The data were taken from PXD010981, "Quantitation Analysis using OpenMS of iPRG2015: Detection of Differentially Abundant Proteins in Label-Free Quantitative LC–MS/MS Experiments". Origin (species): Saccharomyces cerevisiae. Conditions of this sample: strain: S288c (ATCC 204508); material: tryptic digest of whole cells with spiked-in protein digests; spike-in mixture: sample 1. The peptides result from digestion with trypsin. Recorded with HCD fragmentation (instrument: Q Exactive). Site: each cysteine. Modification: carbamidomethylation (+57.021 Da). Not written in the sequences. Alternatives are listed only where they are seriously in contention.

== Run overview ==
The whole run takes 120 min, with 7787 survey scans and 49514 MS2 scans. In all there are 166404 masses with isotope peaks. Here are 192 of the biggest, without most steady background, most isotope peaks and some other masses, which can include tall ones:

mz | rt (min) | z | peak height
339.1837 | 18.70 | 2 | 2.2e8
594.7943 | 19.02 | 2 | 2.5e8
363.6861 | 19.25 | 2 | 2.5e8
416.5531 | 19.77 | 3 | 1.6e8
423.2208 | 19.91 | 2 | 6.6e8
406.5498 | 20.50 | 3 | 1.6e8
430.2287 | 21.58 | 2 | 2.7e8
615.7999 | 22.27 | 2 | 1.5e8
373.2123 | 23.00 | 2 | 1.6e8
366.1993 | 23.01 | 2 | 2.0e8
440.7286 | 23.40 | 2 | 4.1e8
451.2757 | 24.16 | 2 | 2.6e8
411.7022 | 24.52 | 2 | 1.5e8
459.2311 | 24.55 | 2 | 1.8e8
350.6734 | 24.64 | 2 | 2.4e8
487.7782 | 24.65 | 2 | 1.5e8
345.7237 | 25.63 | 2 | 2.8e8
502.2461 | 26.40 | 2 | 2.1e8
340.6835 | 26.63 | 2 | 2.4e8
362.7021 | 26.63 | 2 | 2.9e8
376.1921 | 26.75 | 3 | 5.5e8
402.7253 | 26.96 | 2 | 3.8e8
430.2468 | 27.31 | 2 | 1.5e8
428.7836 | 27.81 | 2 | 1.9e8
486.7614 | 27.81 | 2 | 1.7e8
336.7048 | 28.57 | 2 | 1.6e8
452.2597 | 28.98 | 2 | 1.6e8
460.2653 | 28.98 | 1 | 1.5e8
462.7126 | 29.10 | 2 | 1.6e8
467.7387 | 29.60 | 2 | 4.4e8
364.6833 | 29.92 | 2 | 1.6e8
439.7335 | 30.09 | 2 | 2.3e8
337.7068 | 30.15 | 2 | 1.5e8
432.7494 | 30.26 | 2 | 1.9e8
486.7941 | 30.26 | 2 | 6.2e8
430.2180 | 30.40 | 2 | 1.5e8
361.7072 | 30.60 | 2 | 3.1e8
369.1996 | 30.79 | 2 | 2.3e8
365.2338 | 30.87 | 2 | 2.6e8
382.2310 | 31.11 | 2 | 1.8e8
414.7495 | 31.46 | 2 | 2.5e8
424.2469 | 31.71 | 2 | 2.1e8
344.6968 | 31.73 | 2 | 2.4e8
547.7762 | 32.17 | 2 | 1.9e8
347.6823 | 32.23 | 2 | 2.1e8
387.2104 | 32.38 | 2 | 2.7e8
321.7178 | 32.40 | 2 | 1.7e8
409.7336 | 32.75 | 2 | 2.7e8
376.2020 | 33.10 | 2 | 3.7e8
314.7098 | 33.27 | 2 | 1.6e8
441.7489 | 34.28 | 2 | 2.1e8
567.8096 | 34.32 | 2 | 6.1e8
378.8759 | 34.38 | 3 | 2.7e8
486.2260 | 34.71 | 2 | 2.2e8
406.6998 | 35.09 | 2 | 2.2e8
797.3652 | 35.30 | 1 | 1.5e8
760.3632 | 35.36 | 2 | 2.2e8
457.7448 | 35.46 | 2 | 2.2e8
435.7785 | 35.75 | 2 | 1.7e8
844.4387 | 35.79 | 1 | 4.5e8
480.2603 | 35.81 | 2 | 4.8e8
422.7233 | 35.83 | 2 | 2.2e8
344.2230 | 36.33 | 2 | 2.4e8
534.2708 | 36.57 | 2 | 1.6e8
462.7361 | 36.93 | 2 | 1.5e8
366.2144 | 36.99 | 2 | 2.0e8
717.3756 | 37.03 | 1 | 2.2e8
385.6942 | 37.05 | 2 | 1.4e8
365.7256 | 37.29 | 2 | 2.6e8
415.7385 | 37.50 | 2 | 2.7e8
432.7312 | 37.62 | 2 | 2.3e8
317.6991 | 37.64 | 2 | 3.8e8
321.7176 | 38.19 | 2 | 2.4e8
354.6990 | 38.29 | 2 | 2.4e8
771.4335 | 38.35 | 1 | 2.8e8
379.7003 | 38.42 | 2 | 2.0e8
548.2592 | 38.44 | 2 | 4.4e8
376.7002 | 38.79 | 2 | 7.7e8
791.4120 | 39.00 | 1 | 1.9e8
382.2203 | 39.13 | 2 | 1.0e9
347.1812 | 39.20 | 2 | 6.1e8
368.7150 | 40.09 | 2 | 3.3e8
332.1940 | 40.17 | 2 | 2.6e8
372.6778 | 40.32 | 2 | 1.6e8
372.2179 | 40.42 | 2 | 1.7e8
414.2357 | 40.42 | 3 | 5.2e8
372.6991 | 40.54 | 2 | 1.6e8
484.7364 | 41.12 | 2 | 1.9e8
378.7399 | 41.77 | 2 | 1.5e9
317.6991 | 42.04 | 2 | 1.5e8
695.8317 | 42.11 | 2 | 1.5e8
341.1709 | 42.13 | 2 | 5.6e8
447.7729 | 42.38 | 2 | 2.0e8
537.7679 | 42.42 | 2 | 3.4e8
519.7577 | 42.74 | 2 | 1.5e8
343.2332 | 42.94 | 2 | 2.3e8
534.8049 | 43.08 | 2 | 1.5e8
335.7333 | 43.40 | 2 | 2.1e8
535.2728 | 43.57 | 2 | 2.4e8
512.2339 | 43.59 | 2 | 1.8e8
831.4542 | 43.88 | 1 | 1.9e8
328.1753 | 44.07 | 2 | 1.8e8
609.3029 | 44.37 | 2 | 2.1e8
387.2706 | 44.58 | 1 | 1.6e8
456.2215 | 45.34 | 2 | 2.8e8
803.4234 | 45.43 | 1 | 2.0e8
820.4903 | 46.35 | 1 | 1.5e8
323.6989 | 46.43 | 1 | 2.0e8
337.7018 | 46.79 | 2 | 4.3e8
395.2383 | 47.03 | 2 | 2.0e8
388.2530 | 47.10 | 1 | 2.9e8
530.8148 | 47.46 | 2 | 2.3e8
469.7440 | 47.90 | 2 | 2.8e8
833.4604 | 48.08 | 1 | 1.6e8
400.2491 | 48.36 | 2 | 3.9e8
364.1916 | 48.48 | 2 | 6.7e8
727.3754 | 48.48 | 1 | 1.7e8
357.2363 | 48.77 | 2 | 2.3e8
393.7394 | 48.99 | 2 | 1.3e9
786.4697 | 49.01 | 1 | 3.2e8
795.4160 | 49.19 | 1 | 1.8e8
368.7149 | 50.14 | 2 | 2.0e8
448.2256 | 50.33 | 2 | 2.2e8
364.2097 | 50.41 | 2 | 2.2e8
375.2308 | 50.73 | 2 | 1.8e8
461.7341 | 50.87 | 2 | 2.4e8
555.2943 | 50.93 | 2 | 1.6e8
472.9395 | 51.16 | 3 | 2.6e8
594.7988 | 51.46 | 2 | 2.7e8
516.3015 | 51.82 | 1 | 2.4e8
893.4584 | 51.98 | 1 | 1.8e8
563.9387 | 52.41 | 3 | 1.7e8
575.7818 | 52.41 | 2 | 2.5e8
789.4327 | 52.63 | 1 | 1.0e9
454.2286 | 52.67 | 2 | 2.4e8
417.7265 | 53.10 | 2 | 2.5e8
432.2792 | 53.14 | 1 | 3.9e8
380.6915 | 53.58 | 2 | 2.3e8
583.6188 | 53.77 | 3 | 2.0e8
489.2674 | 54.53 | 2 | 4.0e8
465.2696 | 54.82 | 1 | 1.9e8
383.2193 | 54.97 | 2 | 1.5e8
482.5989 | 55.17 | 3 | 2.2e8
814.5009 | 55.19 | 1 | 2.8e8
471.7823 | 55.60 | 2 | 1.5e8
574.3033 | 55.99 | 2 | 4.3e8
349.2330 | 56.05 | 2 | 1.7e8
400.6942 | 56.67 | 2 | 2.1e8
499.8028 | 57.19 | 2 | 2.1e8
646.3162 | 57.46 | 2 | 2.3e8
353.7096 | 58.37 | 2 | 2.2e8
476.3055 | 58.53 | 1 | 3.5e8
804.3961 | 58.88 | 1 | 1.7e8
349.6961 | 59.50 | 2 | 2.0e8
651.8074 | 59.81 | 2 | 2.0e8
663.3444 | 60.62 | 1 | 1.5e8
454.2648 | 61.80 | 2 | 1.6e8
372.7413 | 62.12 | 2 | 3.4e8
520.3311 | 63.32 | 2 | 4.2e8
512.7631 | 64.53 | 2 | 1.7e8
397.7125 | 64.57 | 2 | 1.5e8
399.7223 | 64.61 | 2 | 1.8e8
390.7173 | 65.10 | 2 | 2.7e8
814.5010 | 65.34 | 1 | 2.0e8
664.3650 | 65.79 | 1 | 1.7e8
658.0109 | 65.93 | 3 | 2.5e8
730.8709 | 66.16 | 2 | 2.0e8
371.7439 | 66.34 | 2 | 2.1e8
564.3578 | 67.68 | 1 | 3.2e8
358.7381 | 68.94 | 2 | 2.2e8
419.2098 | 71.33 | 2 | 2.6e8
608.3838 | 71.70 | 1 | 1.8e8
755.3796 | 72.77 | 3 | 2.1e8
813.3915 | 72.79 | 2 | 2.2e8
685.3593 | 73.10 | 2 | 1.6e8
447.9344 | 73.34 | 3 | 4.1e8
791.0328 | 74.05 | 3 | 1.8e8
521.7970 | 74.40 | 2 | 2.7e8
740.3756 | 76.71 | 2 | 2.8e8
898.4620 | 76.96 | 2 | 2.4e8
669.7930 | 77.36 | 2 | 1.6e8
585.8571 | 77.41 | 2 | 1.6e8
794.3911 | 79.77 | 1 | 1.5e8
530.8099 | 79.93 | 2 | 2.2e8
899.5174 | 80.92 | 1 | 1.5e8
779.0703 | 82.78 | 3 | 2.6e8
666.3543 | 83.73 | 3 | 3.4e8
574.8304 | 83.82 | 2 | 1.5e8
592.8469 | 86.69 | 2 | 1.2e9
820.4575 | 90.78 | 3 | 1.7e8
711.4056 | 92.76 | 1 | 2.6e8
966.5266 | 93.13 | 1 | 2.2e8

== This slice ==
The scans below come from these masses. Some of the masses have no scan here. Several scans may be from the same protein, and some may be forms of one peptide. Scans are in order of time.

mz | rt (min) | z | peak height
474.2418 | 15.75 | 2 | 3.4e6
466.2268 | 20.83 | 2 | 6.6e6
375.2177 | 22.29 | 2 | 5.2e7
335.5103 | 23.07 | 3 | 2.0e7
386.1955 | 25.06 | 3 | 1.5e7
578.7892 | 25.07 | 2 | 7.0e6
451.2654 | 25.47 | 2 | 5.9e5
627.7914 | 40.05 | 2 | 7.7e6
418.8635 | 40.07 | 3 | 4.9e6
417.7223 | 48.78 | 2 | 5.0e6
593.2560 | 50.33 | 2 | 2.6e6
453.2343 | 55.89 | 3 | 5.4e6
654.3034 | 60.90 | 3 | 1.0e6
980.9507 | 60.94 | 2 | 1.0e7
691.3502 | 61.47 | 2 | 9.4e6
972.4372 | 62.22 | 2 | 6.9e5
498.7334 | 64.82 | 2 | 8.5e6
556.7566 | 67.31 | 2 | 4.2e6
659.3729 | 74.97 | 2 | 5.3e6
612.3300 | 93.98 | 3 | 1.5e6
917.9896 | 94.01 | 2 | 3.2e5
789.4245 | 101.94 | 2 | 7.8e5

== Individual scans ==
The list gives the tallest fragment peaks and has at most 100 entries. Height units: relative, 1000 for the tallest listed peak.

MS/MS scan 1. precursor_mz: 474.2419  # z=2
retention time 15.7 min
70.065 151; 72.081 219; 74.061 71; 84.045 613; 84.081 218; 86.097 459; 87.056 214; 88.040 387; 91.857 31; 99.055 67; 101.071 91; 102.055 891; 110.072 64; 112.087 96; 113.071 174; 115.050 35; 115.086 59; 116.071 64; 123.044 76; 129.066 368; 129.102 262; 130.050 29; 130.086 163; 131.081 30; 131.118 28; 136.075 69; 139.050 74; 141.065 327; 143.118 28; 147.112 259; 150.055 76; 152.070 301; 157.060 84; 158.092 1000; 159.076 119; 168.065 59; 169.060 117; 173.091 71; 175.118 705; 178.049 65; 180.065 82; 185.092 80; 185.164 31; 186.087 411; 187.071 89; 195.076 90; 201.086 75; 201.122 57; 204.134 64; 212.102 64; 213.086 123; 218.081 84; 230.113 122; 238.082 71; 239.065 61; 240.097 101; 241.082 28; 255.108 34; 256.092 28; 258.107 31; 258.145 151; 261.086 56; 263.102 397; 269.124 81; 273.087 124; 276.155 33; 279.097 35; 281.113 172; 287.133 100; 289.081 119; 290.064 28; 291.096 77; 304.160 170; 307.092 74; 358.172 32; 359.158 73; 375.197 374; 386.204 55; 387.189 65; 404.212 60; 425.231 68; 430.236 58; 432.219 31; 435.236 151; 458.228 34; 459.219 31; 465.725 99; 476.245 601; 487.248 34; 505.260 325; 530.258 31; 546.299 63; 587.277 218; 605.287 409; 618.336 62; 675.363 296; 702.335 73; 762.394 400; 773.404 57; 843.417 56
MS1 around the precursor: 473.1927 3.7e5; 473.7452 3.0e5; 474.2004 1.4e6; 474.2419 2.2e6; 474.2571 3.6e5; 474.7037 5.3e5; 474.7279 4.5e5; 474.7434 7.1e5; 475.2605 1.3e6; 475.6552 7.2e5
Identified fragments: a2 158.09, E immonium 102.06, E-H2O immonium 84.05, L/I immonium 86.10, b2 186.09, y7 762.39, y4 505.26, y6 675.36, y1-H2O 129.10, y1 147.11, K-NH3 immonium 84.08, a1 87.06, y1-NH3 130.09, y2-H2O 258.15, b2-NH3 169.06, parent-NH3^2+ 465.73, Q immonium 101.07, int(TQE) 359.16, T immonium 74.06, y3-NH3 387.19, y5 618.34, y3 404.21, y3-H2O 386.20, y4-H2O 487.25, b3-H2O 255.11, y2 276.16, b3-NH3 256.09
Peptide matches:
- NASGITQEK, probability 0.99
From: Arginine--tRNA ligase, cytoplasmic (YDR341C, Q05506)

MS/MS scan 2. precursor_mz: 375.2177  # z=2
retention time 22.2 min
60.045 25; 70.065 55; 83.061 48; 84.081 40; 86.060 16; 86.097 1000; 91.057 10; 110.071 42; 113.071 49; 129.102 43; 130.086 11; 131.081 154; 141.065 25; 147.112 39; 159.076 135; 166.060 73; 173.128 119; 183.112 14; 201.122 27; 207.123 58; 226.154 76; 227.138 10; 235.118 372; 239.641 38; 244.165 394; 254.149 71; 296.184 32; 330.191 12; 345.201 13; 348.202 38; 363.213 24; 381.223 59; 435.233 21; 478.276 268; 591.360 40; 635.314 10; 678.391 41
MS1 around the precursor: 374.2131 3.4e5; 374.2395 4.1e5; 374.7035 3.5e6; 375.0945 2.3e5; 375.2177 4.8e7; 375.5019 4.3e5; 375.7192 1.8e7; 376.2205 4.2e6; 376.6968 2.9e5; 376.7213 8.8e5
Identified fragments: L/I immonium 86.10, y2 244.17, int(PH) 235.12, y4 478.28, a2 131.08, b2 159.08, int(SL-CO) 173.13, y2-H2O 226.15, b3-H2O 254.15, y3 381.22, int(PH-CO) 207.12, P immonium 70.07, y1-H2O 129.10, H immonium 110.07, y6 678.39, y5 591.36, K-NH3 immonium 84.08, y1 147.11, int(LPH) 348.20, y4^2+ 239.64, y5^2+ 296.18, int(SL) 201.12, S immonium 60.05, b2-H2O 141.07, y3-H2O 363.21, int(SLPH) 435.23, int(SL-H2O) 183.11, y1-NH3 130.09, y2-NH3 227.14
Peptide matches:
- ASLPHPK, probability 0.99
From: Large ribosomal subunit protein eL32 (RPL32, P38061)

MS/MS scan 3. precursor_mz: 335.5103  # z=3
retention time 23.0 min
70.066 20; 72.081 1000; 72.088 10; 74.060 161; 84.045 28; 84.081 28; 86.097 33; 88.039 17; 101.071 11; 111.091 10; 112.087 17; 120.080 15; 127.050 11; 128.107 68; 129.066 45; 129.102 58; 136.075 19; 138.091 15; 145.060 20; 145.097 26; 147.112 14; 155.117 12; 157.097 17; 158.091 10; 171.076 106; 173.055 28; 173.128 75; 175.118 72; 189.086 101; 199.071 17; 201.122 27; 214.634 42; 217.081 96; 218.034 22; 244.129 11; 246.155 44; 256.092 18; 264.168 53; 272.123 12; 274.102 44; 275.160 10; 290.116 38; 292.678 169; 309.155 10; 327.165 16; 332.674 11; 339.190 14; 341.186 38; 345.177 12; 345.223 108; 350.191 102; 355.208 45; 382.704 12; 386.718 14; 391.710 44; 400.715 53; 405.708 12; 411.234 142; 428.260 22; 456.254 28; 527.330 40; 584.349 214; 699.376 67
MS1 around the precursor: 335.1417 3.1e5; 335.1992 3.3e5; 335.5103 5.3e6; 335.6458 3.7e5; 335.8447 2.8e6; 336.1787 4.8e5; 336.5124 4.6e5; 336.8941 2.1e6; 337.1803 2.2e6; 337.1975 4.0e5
Identified fragments: b6 584.35, b6^2+ 292.68, T immonium 74.06, y1 175.12, L/I immonium 86.10, K-NH3 immonium 84.08, P immonium 70.07, R-NH3 immonium 112.09, D immonium 88.04, y5-H2O^2+ 309.16, y1-NH3 158.09
Peptide matches:
- KGSPLTMDR, probability 0.65
From: Actin-related protein 2/3 complex subunit 2 (ARC35, P53731), if the peptide is right

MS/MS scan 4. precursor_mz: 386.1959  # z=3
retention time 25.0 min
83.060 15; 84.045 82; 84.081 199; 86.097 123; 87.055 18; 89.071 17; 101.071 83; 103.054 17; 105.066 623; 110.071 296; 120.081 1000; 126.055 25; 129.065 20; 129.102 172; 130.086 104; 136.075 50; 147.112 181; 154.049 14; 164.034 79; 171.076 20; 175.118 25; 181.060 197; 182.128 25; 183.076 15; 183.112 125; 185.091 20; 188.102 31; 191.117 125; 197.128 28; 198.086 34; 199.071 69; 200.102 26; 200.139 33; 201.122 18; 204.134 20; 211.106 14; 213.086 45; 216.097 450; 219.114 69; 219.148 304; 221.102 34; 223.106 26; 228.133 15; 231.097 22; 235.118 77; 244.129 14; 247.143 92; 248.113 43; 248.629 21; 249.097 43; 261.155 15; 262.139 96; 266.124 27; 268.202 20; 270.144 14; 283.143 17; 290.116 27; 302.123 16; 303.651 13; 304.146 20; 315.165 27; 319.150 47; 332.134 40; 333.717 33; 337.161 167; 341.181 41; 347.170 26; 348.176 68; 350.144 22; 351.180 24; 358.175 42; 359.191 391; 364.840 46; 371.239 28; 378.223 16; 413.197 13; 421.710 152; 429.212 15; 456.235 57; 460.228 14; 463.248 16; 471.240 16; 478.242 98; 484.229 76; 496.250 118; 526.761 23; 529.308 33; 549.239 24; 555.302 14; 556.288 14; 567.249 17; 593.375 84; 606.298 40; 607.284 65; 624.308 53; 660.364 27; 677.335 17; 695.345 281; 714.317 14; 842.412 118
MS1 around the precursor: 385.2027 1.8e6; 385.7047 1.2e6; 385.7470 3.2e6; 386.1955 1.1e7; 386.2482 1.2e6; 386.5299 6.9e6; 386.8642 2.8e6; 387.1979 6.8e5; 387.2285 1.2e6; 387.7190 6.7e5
Identified fragments: F immonium 120.08, b2 216.10, y3 359.19, int(VF-CO) 219.15, H immonium 110.07, y6 695.35, K-NH3 immonium 84.08, y1 147.11, y1-H2O 129.10, int(AQH) 337.16, y7^2+ 421.71, int(FA-CO) 191.12, y4 496.25, y7 842.41, y1-NH3 130.09, y4-H2O 478.24, y2 262.14, int(VF) 247.14, Q immonium 101.07, Q-NH3 immonium 84.05, int(HP) 235.12, int(FAQH) 484.23, int(FA) 219.11, b2-NH3 199.07, y6^2+ 348.18, y5-NH3 607.28, y5 624.31, int(PD) 213.09, y3-H2O 341.18, y5-H2O 606.30, b2-H2O 198.09, int(QV-CO) 200.14, a2 188.10, int(QH) 266.12, b3 315.17, int(AQ) 200.10, int(FAQ) 347.17, y9-NH3^2+ 526.76, int(HPD) 350.14, y4^2+ 248.63, y5-NH3^2+ 304.15, int(PD-CO) 185.09, y6-H2O 677.34, y8^2+ 471.24, int(QV) 228.13, y2-H2O 244.13, y5-H2O^2+ 303.65, y7-NH3^2+ 413.20
Peptide matches:
- SQVFAQHPDK, probability 0.99
From: ARS-binding factor 2, mitochondrial (ABF2, Q02486)

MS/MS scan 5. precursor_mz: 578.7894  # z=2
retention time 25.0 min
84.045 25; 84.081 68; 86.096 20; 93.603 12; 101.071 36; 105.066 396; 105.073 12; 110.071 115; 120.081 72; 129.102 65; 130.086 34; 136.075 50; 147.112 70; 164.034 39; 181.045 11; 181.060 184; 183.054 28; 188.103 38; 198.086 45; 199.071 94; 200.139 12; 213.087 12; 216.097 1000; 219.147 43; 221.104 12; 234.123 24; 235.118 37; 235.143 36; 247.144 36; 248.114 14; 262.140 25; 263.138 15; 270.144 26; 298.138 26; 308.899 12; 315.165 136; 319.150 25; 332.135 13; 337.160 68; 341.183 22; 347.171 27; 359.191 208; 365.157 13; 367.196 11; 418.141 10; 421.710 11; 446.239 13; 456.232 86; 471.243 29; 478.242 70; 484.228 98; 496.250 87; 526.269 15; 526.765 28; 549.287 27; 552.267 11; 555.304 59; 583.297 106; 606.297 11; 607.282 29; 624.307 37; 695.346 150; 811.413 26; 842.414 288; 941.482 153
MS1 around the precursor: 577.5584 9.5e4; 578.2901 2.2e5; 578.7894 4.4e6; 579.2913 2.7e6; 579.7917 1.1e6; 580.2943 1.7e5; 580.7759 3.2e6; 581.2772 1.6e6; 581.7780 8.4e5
Same neutral mass as scan 4, in a different charge state and at about the same time. Shared peaks include that scan's y2, y3, y4, y5, y6, y7, y7^2+ and y8^2+.
Identified fragments: b2 216.10, y7 842.41, y3 359.19, y8 941.48, y6 695.35, b3 315.17, H immonium 110.07, int(FAQH) 484.23, b2-NH3 199.07, y4 496.25, F immonium 120.08, y1 147.11, y4-H2O 478.24, int(AQH) 337.16, K-NH3 immonium 84.08, y1-H2O 129.10, b2-H2O 198.09, int(VF-CO) 219.15, a2 188.10, int(HP) 235.12, y5 624.31, int(VF) 247.14, Q immonium 101.07, y1-NH3 130.09, y5-NH3 607.28, y8^2+ 471.24, y9-NH3^2+ 526.77, int(FAQ) 347.17, b3-NH3 298.14, Q-NH3 immonium 84.05, y2 262.14, y3-H2O 341.18, y9-H2O^2+ 526.27, int(QVFA) 446.24, int(PD) 213.09, y7^2+ 421.71, y5-H2O 606.30
Peptide matches:
- SQVFAQHPDK, probability 0.99
From: ARS-binding factor 2, mitochondrial (ABF2, Q02486)

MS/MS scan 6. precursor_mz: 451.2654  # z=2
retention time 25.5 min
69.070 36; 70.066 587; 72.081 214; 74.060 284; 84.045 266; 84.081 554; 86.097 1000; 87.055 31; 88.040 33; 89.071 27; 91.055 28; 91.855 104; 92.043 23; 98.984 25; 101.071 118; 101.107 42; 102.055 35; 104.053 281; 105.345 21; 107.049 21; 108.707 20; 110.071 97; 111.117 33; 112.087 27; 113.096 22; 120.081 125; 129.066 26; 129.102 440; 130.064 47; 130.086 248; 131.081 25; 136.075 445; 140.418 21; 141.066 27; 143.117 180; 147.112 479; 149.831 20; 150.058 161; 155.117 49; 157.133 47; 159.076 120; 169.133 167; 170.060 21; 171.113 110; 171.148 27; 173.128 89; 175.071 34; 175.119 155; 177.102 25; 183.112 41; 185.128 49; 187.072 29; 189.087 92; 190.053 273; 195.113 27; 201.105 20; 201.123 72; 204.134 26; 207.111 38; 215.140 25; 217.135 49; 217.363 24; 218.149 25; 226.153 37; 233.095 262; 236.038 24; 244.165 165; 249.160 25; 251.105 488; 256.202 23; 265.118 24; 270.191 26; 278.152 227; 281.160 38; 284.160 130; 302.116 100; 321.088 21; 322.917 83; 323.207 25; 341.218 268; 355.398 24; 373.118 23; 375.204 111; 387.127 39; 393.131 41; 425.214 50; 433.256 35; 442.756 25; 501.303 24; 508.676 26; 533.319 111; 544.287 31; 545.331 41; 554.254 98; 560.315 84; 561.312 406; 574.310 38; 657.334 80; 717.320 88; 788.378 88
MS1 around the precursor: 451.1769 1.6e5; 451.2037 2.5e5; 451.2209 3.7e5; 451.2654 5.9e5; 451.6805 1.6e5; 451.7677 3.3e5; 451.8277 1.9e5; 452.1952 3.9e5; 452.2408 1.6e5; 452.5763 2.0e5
Identified fragments: L/I immonium 86.10, P immonium 70.07, K-NH3 immonium 84.08, y1 147.11, Y immonium 136.08, y1-H2O 129.10, b4 561.31, y3 341.22, Q-NH3 immonium 84.05, y1-NH3 130.09, y2 244.17, Q immonium 101.07, a4 533.32, K immonium 101.11, b4^2+ 281.16, y2-H2O 226.15, b3 433.26, b4-NH3 544.29, R-NH3 immonium 112.09, b2 270.19, y3-H2O 323.21, parent-NH3^2+ 442.76
Peptide matches:
- RLYQPPK, probability 0.95
From: Actin-related protein 2/3 complex subunit 2 (ARC35, P53731)

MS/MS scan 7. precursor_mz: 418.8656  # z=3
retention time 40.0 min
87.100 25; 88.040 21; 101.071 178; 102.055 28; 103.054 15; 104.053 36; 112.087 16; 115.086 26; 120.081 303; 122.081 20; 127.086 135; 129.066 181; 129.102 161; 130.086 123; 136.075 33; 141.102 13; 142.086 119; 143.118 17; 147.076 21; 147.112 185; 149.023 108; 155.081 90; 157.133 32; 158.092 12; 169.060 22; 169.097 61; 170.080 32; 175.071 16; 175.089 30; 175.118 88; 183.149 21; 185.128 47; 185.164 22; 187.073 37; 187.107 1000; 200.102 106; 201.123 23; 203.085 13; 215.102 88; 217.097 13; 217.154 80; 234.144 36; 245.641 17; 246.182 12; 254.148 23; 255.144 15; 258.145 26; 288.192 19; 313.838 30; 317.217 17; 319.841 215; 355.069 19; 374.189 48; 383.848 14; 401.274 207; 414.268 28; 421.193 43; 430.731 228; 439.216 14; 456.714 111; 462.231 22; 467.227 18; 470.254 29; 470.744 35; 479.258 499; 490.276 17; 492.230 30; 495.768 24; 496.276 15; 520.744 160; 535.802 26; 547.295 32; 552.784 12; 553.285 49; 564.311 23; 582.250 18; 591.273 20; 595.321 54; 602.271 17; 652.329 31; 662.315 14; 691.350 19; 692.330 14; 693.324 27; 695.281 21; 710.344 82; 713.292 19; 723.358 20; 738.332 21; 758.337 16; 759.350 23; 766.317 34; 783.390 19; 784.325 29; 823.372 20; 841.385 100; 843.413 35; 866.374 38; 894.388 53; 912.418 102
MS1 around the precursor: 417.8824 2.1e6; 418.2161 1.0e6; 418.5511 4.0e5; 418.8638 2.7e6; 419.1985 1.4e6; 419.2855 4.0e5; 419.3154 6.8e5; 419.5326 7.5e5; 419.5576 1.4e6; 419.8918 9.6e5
Identified fragments: a2 187.11, y1 147.11, y1-H2O 129.10, y9^2+ 520.74, y1-NH3 130.09, y7^2+ 456.71, int(GAA) 200.10, y7 912.42, y6 841.39, b2 215.10, y5 710.34, y4 595.32, y6^2+ 421.19, M immonium 104.05, Y immonium 136.08, y8^2+ 492.23, E immonium 102.06, y5-NH3 693.32, y2-H2O 258.15, a1 88.04, y6-H2O 823.37, R-NH3 immonium 112.09, y5-H2O 692.33, y3 439.22
Peptide matches:
- DVGAAMDRYEK, probability 0.90
From: Arginine--tRNA ligase, cytoplasmic (YDR341C, Q05506)

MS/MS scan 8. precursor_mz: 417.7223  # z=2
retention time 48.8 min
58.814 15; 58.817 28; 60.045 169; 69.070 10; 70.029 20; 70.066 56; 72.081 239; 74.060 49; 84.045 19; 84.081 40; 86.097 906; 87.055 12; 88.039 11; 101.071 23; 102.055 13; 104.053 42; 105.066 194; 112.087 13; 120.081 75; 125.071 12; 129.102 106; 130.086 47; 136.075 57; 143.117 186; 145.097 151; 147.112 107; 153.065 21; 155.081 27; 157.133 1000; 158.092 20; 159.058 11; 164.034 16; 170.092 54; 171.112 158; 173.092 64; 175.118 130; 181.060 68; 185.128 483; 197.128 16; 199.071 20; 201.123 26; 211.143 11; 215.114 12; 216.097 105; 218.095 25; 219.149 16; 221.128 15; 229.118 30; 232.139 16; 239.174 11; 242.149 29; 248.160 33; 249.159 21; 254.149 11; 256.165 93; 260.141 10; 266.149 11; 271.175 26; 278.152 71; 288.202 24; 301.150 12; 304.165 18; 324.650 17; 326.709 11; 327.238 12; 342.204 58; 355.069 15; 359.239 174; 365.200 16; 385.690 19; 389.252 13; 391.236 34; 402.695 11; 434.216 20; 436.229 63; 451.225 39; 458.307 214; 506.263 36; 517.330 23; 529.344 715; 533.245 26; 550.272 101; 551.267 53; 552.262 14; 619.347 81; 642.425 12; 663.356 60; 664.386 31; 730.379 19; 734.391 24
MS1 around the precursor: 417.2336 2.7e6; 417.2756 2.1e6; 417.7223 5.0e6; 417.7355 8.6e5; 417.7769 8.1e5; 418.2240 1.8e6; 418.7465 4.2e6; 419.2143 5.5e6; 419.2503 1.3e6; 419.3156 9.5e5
Identified fragments: L/I immonium 86.10, a1 60.05, y1 147.11, y1-H2O 129.10, b2 216.10, y5 619.35, y2 278.15, int(LDL) 342.20, y1-NH3 130.09, M immonium 104.05, K-NH3 immonium 84.08, y4 506.26, y3 391.24, Q immonium 101.07, b2-NH3 199.07, y6-NH3 730.38, Q-NH3 immonium 84.05, y6-H2O^2+ 365.20, D immonium 88.04, y2-H2O 260.14
Peptide matches:
- SQLDLMK, probability 0.99
From: ARS-binding factor 2, mitochondrial (ABF2, Q02486)

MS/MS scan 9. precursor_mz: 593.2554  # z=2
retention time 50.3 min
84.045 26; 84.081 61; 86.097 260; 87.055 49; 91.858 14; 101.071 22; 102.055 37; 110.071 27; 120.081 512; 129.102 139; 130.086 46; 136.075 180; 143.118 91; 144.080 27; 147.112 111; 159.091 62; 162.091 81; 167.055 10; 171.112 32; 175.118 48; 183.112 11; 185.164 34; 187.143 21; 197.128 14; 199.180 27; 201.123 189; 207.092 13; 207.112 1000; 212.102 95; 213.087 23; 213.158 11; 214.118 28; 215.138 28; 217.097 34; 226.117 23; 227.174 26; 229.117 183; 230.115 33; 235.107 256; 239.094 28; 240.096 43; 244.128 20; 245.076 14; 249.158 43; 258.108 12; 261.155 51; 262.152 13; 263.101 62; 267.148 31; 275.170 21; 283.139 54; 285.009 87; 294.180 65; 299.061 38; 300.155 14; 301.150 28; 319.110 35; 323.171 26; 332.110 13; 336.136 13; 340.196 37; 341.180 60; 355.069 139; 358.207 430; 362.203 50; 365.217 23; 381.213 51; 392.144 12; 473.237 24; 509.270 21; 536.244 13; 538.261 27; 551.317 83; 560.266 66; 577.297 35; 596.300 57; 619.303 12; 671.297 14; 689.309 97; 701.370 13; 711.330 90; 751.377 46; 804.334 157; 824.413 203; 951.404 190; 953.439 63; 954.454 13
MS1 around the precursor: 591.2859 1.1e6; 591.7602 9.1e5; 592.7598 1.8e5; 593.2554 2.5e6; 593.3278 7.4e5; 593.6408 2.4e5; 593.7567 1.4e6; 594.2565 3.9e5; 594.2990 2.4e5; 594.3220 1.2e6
Identified fragments: a2 207.11, F immonium 120.08, y3 358.21, b2 235.11, y8 951.40, y7 804.33, y1-H2O 129.10, y1 147.11, y6 689.31, int(PN) 212.10, y5 560.27, int(FD) 263.10, K-NH3 immonium 84.08, y3-NH3 341.18, y2 261.16, N immonium 87.06, y1-NH3 130.09, y3-H2O 340.20, E immonium 102.06, b2-H2O 217.10, E-H2O immonium 84.05, y4 473.24, int(DP) 213.09, y2-NH3 244.13, int(DE) 245.08, y6-H2O 671.30, int(DES) 332.11, int(FDE) 392.14
Peptide matches:
- SFFDESDPNK, probability 0.99
From: ER-derived vesicles protein ERV41 (ERV41, Q04651)

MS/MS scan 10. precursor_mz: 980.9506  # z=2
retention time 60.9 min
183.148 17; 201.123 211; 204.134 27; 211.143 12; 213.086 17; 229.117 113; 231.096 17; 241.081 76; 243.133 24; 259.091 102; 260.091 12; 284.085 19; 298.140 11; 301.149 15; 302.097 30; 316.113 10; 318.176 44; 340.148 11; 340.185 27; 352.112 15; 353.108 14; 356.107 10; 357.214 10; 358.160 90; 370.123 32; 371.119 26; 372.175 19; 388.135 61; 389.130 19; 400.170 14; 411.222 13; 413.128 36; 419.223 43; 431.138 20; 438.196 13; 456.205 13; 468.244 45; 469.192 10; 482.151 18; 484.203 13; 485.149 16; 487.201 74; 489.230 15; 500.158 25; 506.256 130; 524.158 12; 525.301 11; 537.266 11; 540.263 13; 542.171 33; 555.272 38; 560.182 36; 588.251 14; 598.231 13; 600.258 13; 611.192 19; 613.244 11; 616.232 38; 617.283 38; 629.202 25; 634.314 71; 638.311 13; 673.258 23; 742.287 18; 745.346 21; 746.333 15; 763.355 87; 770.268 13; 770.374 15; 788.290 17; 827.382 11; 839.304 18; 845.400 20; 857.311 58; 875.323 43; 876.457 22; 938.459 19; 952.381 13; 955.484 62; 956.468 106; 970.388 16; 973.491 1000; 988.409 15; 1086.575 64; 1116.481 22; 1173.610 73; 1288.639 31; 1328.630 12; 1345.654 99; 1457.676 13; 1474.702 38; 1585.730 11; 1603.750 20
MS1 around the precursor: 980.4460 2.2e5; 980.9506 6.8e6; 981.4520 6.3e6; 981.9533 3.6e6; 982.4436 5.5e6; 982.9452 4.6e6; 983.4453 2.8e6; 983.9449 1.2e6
Identified fragments: y9 973.49, a2 201.12, y5 506.26, b2 229.12, y9-NH3 956.47, int(EE) 259.09, y13 1345.65, b3 358.16, y7 763.36, int(EE-H2O) 241.08, b4 487.20, y11 1173.61, y6 634.31, y10 1086.58, y9-H2O 955.48, int(EEE) 388.14, b8-H2O 857.31, int(PLEQ) 468.24, y3 318.18, b8 875.32, y4 419.22, y14 1474.70, y6-NH3 617.28, int(PLEQS) 555.27, int(EEE-H2O) 370.12, y12 1288.64, int(EGD) 302.10, int(PLE) 340.19, y2 204.13, int(IE) 243.13, y7-H2O 745.35, y15 1603.75, int(EEGD) 431.14, int(IEE) 372.18, int(EGDS) 389.13, int(EGD-H2O) 284.09, int(EE-CO) 231.10, b7 788.29, int(IP-CO) 183.15, b9-H2O 970.39, y3-NH3 301.15, y7-NH3 746.33, y5-NH3 489.23, b9 988.41, y14-NH3 1457.68, b5-H2O 598.23, int(IP) 211.14, y13-NH3 1328.63, b3-H2O 340.15, y15-H2O 1585.73, b4-H2O 469.19, int(EEG) 316.11
Peptide matches:
- DIEEEGDSIPLEQSTNGK, probability 0.99
From: Arginine--tRNA ligase, cytoplasmic (YDR341C, Q05506)

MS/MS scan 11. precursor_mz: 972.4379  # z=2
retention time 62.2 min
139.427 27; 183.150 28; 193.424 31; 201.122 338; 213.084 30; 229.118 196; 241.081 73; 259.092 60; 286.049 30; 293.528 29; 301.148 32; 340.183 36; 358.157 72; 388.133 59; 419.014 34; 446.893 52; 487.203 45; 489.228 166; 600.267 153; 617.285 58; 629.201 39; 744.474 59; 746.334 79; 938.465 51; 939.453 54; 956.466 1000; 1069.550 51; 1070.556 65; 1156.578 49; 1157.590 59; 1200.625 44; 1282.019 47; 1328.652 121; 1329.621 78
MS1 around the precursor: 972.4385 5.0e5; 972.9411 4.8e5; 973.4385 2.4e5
Against scan 10, this peptide measures about 17.03 Da lighter. The peaks in common include that scan's b2, b3 and b4. Moved by the same mass: that scan's y3 to 301.15, y5 to 489.23, y6 to 617.29, y7 to 746.33, y9 to 956.47.
Identified fragments: y9 956.47, a2 201.12, b2 229.12, y5 489.23, y6-NH3 600.27, y13 1328.65, y7 746.33, int(EE-H2O) 241.08, b3 358.16, y10 M+1 1070.56, int(EE) 259.09, int(EEE) 388.13, y11 M+1 1157.59, y6 617.29, y9-NH3 939.45, y10 1069.55, y9-H2O 938.47, y11 1156.58, b4 487.20, int(PLE) 340.18, y3 301.15
Peptide matches:
- DIEEEGDSIPLEQSTN[-17.0265]GK, probability 0.70
From: Arginine--tRNA ligase, cytoplasmic (YDR341C, Q05506), if the peptide is right

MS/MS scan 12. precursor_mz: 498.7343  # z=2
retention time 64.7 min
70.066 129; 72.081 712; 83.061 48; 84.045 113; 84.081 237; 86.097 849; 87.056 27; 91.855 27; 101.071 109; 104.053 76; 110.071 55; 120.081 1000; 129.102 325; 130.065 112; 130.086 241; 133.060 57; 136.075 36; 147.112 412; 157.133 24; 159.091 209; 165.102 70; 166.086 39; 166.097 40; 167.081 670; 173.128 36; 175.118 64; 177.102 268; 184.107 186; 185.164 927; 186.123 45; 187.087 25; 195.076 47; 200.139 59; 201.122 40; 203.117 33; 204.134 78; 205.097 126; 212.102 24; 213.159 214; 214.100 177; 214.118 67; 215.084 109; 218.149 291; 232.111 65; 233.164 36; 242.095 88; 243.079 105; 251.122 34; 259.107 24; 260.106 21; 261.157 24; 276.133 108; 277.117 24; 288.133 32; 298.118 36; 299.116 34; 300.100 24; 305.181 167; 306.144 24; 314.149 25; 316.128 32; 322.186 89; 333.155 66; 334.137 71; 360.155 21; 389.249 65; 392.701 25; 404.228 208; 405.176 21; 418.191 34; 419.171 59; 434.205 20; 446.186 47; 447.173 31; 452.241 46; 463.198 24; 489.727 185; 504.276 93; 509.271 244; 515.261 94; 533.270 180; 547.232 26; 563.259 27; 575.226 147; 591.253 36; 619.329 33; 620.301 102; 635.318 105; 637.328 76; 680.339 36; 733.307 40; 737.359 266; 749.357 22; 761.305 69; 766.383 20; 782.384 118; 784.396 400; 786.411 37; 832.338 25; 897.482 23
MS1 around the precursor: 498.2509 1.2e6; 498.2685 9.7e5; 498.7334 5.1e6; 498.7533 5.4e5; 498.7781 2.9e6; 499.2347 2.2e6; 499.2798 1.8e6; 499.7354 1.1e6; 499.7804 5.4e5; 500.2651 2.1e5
Identified fragments: F immonium 120.08, y1 147.11, y1-H2O 129.10, y2 218.15, y6 737.36, y1-NH3 130.09, K-NH3 immonium 84.08, W immonium 159.09, y3 404.23, parent-H2O^2+ 489.73, y4 533.27, b5-H2O 575.23, E-H2O immonium 84.05, a1 101.07, b2-NH3 243.08, y4-H2O 515.26, b2-H2O 242.10, M immonium 104.05, int(GFE) 334.14, b6-H2O 761.31, a2 232.11, y2-H2O 200.14, b4-H2O 446.19, y2-NH3 201.12, y5 680.34, b3-H2O 299.12, int(GFE-H2O) 316.13, b4-NH3 447.17, b7-H2O 832.34, b3-NH3 300.10, int(FEW) 463.20, b2 260.11
Peptide matches:
- QMGFEWAK, probability 0.99
From: Arginine--tRNA ligase, cytoplasmic (YDR341C, Q05506)

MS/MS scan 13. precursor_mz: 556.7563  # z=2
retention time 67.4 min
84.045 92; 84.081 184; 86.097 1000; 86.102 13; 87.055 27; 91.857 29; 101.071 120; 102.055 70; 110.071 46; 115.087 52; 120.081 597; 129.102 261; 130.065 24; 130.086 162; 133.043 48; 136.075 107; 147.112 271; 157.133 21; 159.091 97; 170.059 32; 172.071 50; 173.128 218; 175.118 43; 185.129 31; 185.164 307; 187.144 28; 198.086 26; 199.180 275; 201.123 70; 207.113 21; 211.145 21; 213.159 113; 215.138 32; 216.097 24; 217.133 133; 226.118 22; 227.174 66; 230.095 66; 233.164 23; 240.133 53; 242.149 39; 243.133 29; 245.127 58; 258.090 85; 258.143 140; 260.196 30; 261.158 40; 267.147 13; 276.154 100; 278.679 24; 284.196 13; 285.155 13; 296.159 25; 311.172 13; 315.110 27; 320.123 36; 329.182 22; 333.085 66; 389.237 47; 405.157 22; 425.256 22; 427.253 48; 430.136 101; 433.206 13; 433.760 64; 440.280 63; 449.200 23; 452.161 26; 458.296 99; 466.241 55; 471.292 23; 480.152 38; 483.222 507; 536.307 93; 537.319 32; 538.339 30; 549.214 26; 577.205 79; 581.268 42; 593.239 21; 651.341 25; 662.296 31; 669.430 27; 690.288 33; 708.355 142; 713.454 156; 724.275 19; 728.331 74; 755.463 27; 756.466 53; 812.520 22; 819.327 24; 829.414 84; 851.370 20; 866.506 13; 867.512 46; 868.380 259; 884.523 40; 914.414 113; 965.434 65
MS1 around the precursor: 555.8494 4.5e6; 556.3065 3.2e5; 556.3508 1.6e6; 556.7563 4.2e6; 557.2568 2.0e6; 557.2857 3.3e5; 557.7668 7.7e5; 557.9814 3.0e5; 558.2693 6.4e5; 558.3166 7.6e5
Identified fragments: L/I immonium 86.10, F immonium 120.08, y8^2+ 483.22, y1 147.11, y1-H2O 129.10, y7 868.38, K-NH3 immonium 84.08, y1-NH3 130.09, y6 708.36, y2-H2O 258.14, a2 217.13, int(PCGD) 430.14, y2 276.15, y4 536.31, E-H2O immonium 84.05, int(PC) 258.09, b5 577.21, E immonium 102.06, int(CGD) 333.09, int(PC-CO) 230.10, y8 965.43, b2 245.13, C(cam) immonium 133.04, y3 389.24, int(FL) 261.16, int(CGDF) 480.15, int(GDF) 320.12, int(PCGDFL) 690.29, int(LE-CO) 215.14, int(LE) 243.13, int(PCG) 315.11, a5 549.21, y5 651.34, int(FL-CO) 233.16, b3 405.16, b6 724.28, int(GDFL) 433.21
Peptide matches:
- FPCGDFLEK, probability 0.99
From: Arginine--tRNA ligase, cytoplasmic (YDR341C, Q05506)

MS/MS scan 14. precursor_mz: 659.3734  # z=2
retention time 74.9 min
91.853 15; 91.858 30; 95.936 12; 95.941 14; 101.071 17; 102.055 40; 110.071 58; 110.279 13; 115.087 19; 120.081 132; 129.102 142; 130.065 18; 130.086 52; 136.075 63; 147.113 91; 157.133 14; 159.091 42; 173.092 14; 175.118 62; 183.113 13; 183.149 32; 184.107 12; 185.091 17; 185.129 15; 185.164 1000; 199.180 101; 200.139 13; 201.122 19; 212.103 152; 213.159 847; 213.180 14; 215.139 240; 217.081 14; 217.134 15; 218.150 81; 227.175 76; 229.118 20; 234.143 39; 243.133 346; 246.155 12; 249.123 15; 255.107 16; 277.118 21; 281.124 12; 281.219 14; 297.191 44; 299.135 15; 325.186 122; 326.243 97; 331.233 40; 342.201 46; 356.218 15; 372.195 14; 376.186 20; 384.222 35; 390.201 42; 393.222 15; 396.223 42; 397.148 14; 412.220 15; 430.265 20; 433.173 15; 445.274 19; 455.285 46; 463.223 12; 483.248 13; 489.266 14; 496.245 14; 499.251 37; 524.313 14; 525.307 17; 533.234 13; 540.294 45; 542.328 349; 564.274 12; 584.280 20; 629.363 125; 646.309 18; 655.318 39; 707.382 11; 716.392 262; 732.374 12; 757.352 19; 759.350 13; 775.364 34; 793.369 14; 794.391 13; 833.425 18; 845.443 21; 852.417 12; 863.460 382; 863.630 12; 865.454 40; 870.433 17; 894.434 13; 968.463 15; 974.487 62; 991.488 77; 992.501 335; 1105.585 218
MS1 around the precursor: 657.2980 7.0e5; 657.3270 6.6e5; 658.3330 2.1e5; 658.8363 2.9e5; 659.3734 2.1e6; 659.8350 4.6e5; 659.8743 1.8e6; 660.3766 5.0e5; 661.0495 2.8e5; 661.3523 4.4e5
Identified fragments: a2 185.16, b2 213.16, y8 863.46, y5 542.33, int(IE) 243.13, y9 992.50, y7 716.39, int(IE-CO) 215.14, y10 1105.59, int(PN) 212.10, y1-H2O 129.10, F immonium 120.08, y6 629.36, int(PNI) 325.19, int(II-CO) 199.18, b3 326.24, y1 147.11, y2 218.15, int(II) 227.18, y9-H2O 974.49, y1-NH3 130.09, b4 455.29, int(IEF) 390.20, int(PNIA) 396.22, y3 331.23, E immonium 102.06, int(EF) 277.12, y8-H2O 845.44, y2-NH3 201.12, y4 445.27, y5-NH3 525.31, int(SP) 185.09, int(IIE) 356.22, int(IA) 185.13, int(SPN) 299.14, int(EF-CO) 249.12, int(SPNI) 412.22, int(IA-CO) 157.13, y2-H2O 200.14, int(PN-CO) 184.11, int(SPN-H2O) 281.12
Peptide matches:
- VIIEFSSPNIAK, probability 0.99
From: Arginine--tRNA ligase, cytoplasmic (YDR341C, Q05506)

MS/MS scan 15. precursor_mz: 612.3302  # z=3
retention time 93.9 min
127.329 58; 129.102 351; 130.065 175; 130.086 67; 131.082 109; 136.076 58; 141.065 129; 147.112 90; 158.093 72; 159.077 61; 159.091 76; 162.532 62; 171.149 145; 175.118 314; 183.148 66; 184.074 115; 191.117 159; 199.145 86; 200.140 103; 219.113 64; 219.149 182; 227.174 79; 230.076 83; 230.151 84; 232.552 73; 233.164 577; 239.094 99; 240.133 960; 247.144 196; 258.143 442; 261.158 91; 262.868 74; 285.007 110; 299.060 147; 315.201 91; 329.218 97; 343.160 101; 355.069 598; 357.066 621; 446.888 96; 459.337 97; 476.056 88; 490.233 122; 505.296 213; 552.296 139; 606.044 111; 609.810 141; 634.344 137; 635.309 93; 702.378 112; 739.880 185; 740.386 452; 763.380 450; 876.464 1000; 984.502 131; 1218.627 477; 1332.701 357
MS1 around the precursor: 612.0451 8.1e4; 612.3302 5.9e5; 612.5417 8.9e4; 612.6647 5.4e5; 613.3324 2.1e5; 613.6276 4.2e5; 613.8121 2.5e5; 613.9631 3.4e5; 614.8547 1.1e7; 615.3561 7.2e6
Identified fragments: y7 876.46, b3-H2O 240.13, int(FL-CO) 233.16, y10 1218.63, y6 763.38, b3 258.14, y1-H2O 129.10, y4 505.30, int(VF) 247.14, y12^2+ 739.88, int(VF-CO) 219.15, int(VV-CO) 171.15, y10^2+ 609.81, y9^2+ 552.30, y5 634.34, b2-H2O 141.07, a2 131.08, int(LDN) 343.16, int(FL) 261.16, y1 147.11, int(VV) 199.15, a3 230.15, int(DN) 230.08, int(IL) 227.17, y1-NH3 130.09, b2 159.08
Peptide matches:
- GTVVFLDNILEETKEK, probability 0.99
From: Arginine--tRNA ligase, cytoplasmic (YDR341C, Q05506)

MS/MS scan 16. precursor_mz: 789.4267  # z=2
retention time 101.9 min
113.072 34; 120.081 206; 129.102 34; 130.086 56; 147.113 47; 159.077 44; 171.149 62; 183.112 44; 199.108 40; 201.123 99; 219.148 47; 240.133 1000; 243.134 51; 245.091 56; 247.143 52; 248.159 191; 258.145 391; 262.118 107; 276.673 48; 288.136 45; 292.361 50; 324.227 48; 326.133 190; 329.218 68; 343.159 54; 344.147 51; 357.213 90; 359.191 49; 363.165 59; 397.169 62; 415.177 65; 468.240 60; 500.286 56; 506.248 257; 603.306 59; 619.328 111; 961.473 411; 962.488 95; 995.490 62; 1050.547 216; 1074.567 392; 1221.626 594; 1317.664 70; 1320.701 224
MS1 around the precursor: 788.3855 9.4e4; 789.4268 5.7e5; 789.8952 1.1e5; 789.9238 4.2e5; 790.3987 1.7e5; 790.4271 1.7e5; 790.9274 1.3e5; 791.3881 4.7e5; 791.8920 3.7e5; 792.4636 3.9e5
Compared with scan 15, the neutral mass is about 257.13 Da lighter. The peaks in common include that scan's b2, b3 and y1. Shifted by that mass: scan 15's y4 to 248.16 (y2 here), y6 to 506.25 (y4 here), y7 to 619.33 (y5 here).
Identified fragments: b3-H2O 240.13, y10 1221.63, y8 961.47, y9 1074.57, b3 258.15, y4 506.25, y11 1320.70, F immonium 120.08, y2 248.16, y5 619.33, int(TV) 201.12, b4 357.21, a4 329.22, y1-NH3 130.09, int(LDN) 343.16, int(VF) 247.14, int(LE) 243.13, y3-H2O 359.19, int(VF-CO) 219.15, y1 147.11, int(TV-H2O) 183.11, b2 159.08, y1-H2O 129.10
Peptide matches:
- GTVVFLDNILEETK, probability 0.99
From: Arginine--tRNA ligase, cytoplasmic (YDR341C, Q05506)

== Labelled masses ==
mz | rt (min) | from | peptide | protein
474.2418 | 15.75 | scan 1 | NASGITQEK | YDR341C
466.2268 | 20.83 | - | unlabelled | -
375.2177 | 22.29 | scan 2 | ASLPHPK | RPL32
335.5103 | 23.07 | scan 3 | KGSPLTMDR (uncertain) | ARC35, if the peptide is right
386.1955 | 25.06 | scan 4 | SQVFAQHPDK | ABF2
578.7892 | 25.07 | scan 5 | SQVFAQHPDK | ABF2
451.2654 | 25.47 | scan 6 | RLYQPPK | ARC35
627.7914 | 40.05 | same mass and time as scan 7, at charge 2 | DVGAAMDRYEK | YDR341C
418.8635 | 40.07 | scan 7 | DVGAAMDRYEK | YDR341C
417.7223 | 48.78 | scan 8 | SQLDLMK | ABF2
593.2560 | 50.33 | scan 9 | SFFDESDPNK | ERV41
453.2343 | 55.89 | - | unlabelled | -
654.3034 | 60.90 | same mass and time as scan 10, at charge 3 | DIEEEGDSIPLEQSTNGK | YDR341C
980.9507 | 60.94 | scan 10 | DIEEEGDSIPLEQSTNGK | YDR341C
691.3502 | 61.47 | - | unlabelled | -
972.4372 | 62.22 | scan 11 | DIEEEGDSIPLEQSTN[-17.0265]GK (uncertain) | YDR341C, if the peptide is right
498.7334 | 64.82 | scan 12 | QMGFEWAK | YDR341C
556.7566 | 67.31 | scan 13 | FPCGDFLEK | YDR341C
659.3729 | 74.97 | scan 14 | VIIEFSSPNIAK | YDR341C
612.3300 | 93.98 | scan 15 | GTVVFLDNILEETKEK | YDR341C
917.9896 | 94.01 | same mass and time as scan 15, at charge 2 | GTVVFLDNILEETKEK | YDR341C
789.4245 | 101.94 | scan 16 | GTVVFLDNILEETK | YDR341C

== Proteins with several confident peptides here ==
- Scans 1, 7, 10, 12, 13, 14, 15 and 16: 8 peptides of Arginine--tRNA ligase, cytoplasmic (YDR341C, Q05506). These scans cover residues 94-102, 145-156, 230-247, 351-361, 388-395, 413-428 and 502-510 of its 607 residues. Scan 11 may belong here too.
- Scans 4, 5 and 8: 2 peptides of ARS-binding factor 2, mitochondrial (ABF2, Q02486). These scans cover residues 132-148 of its 183 residues.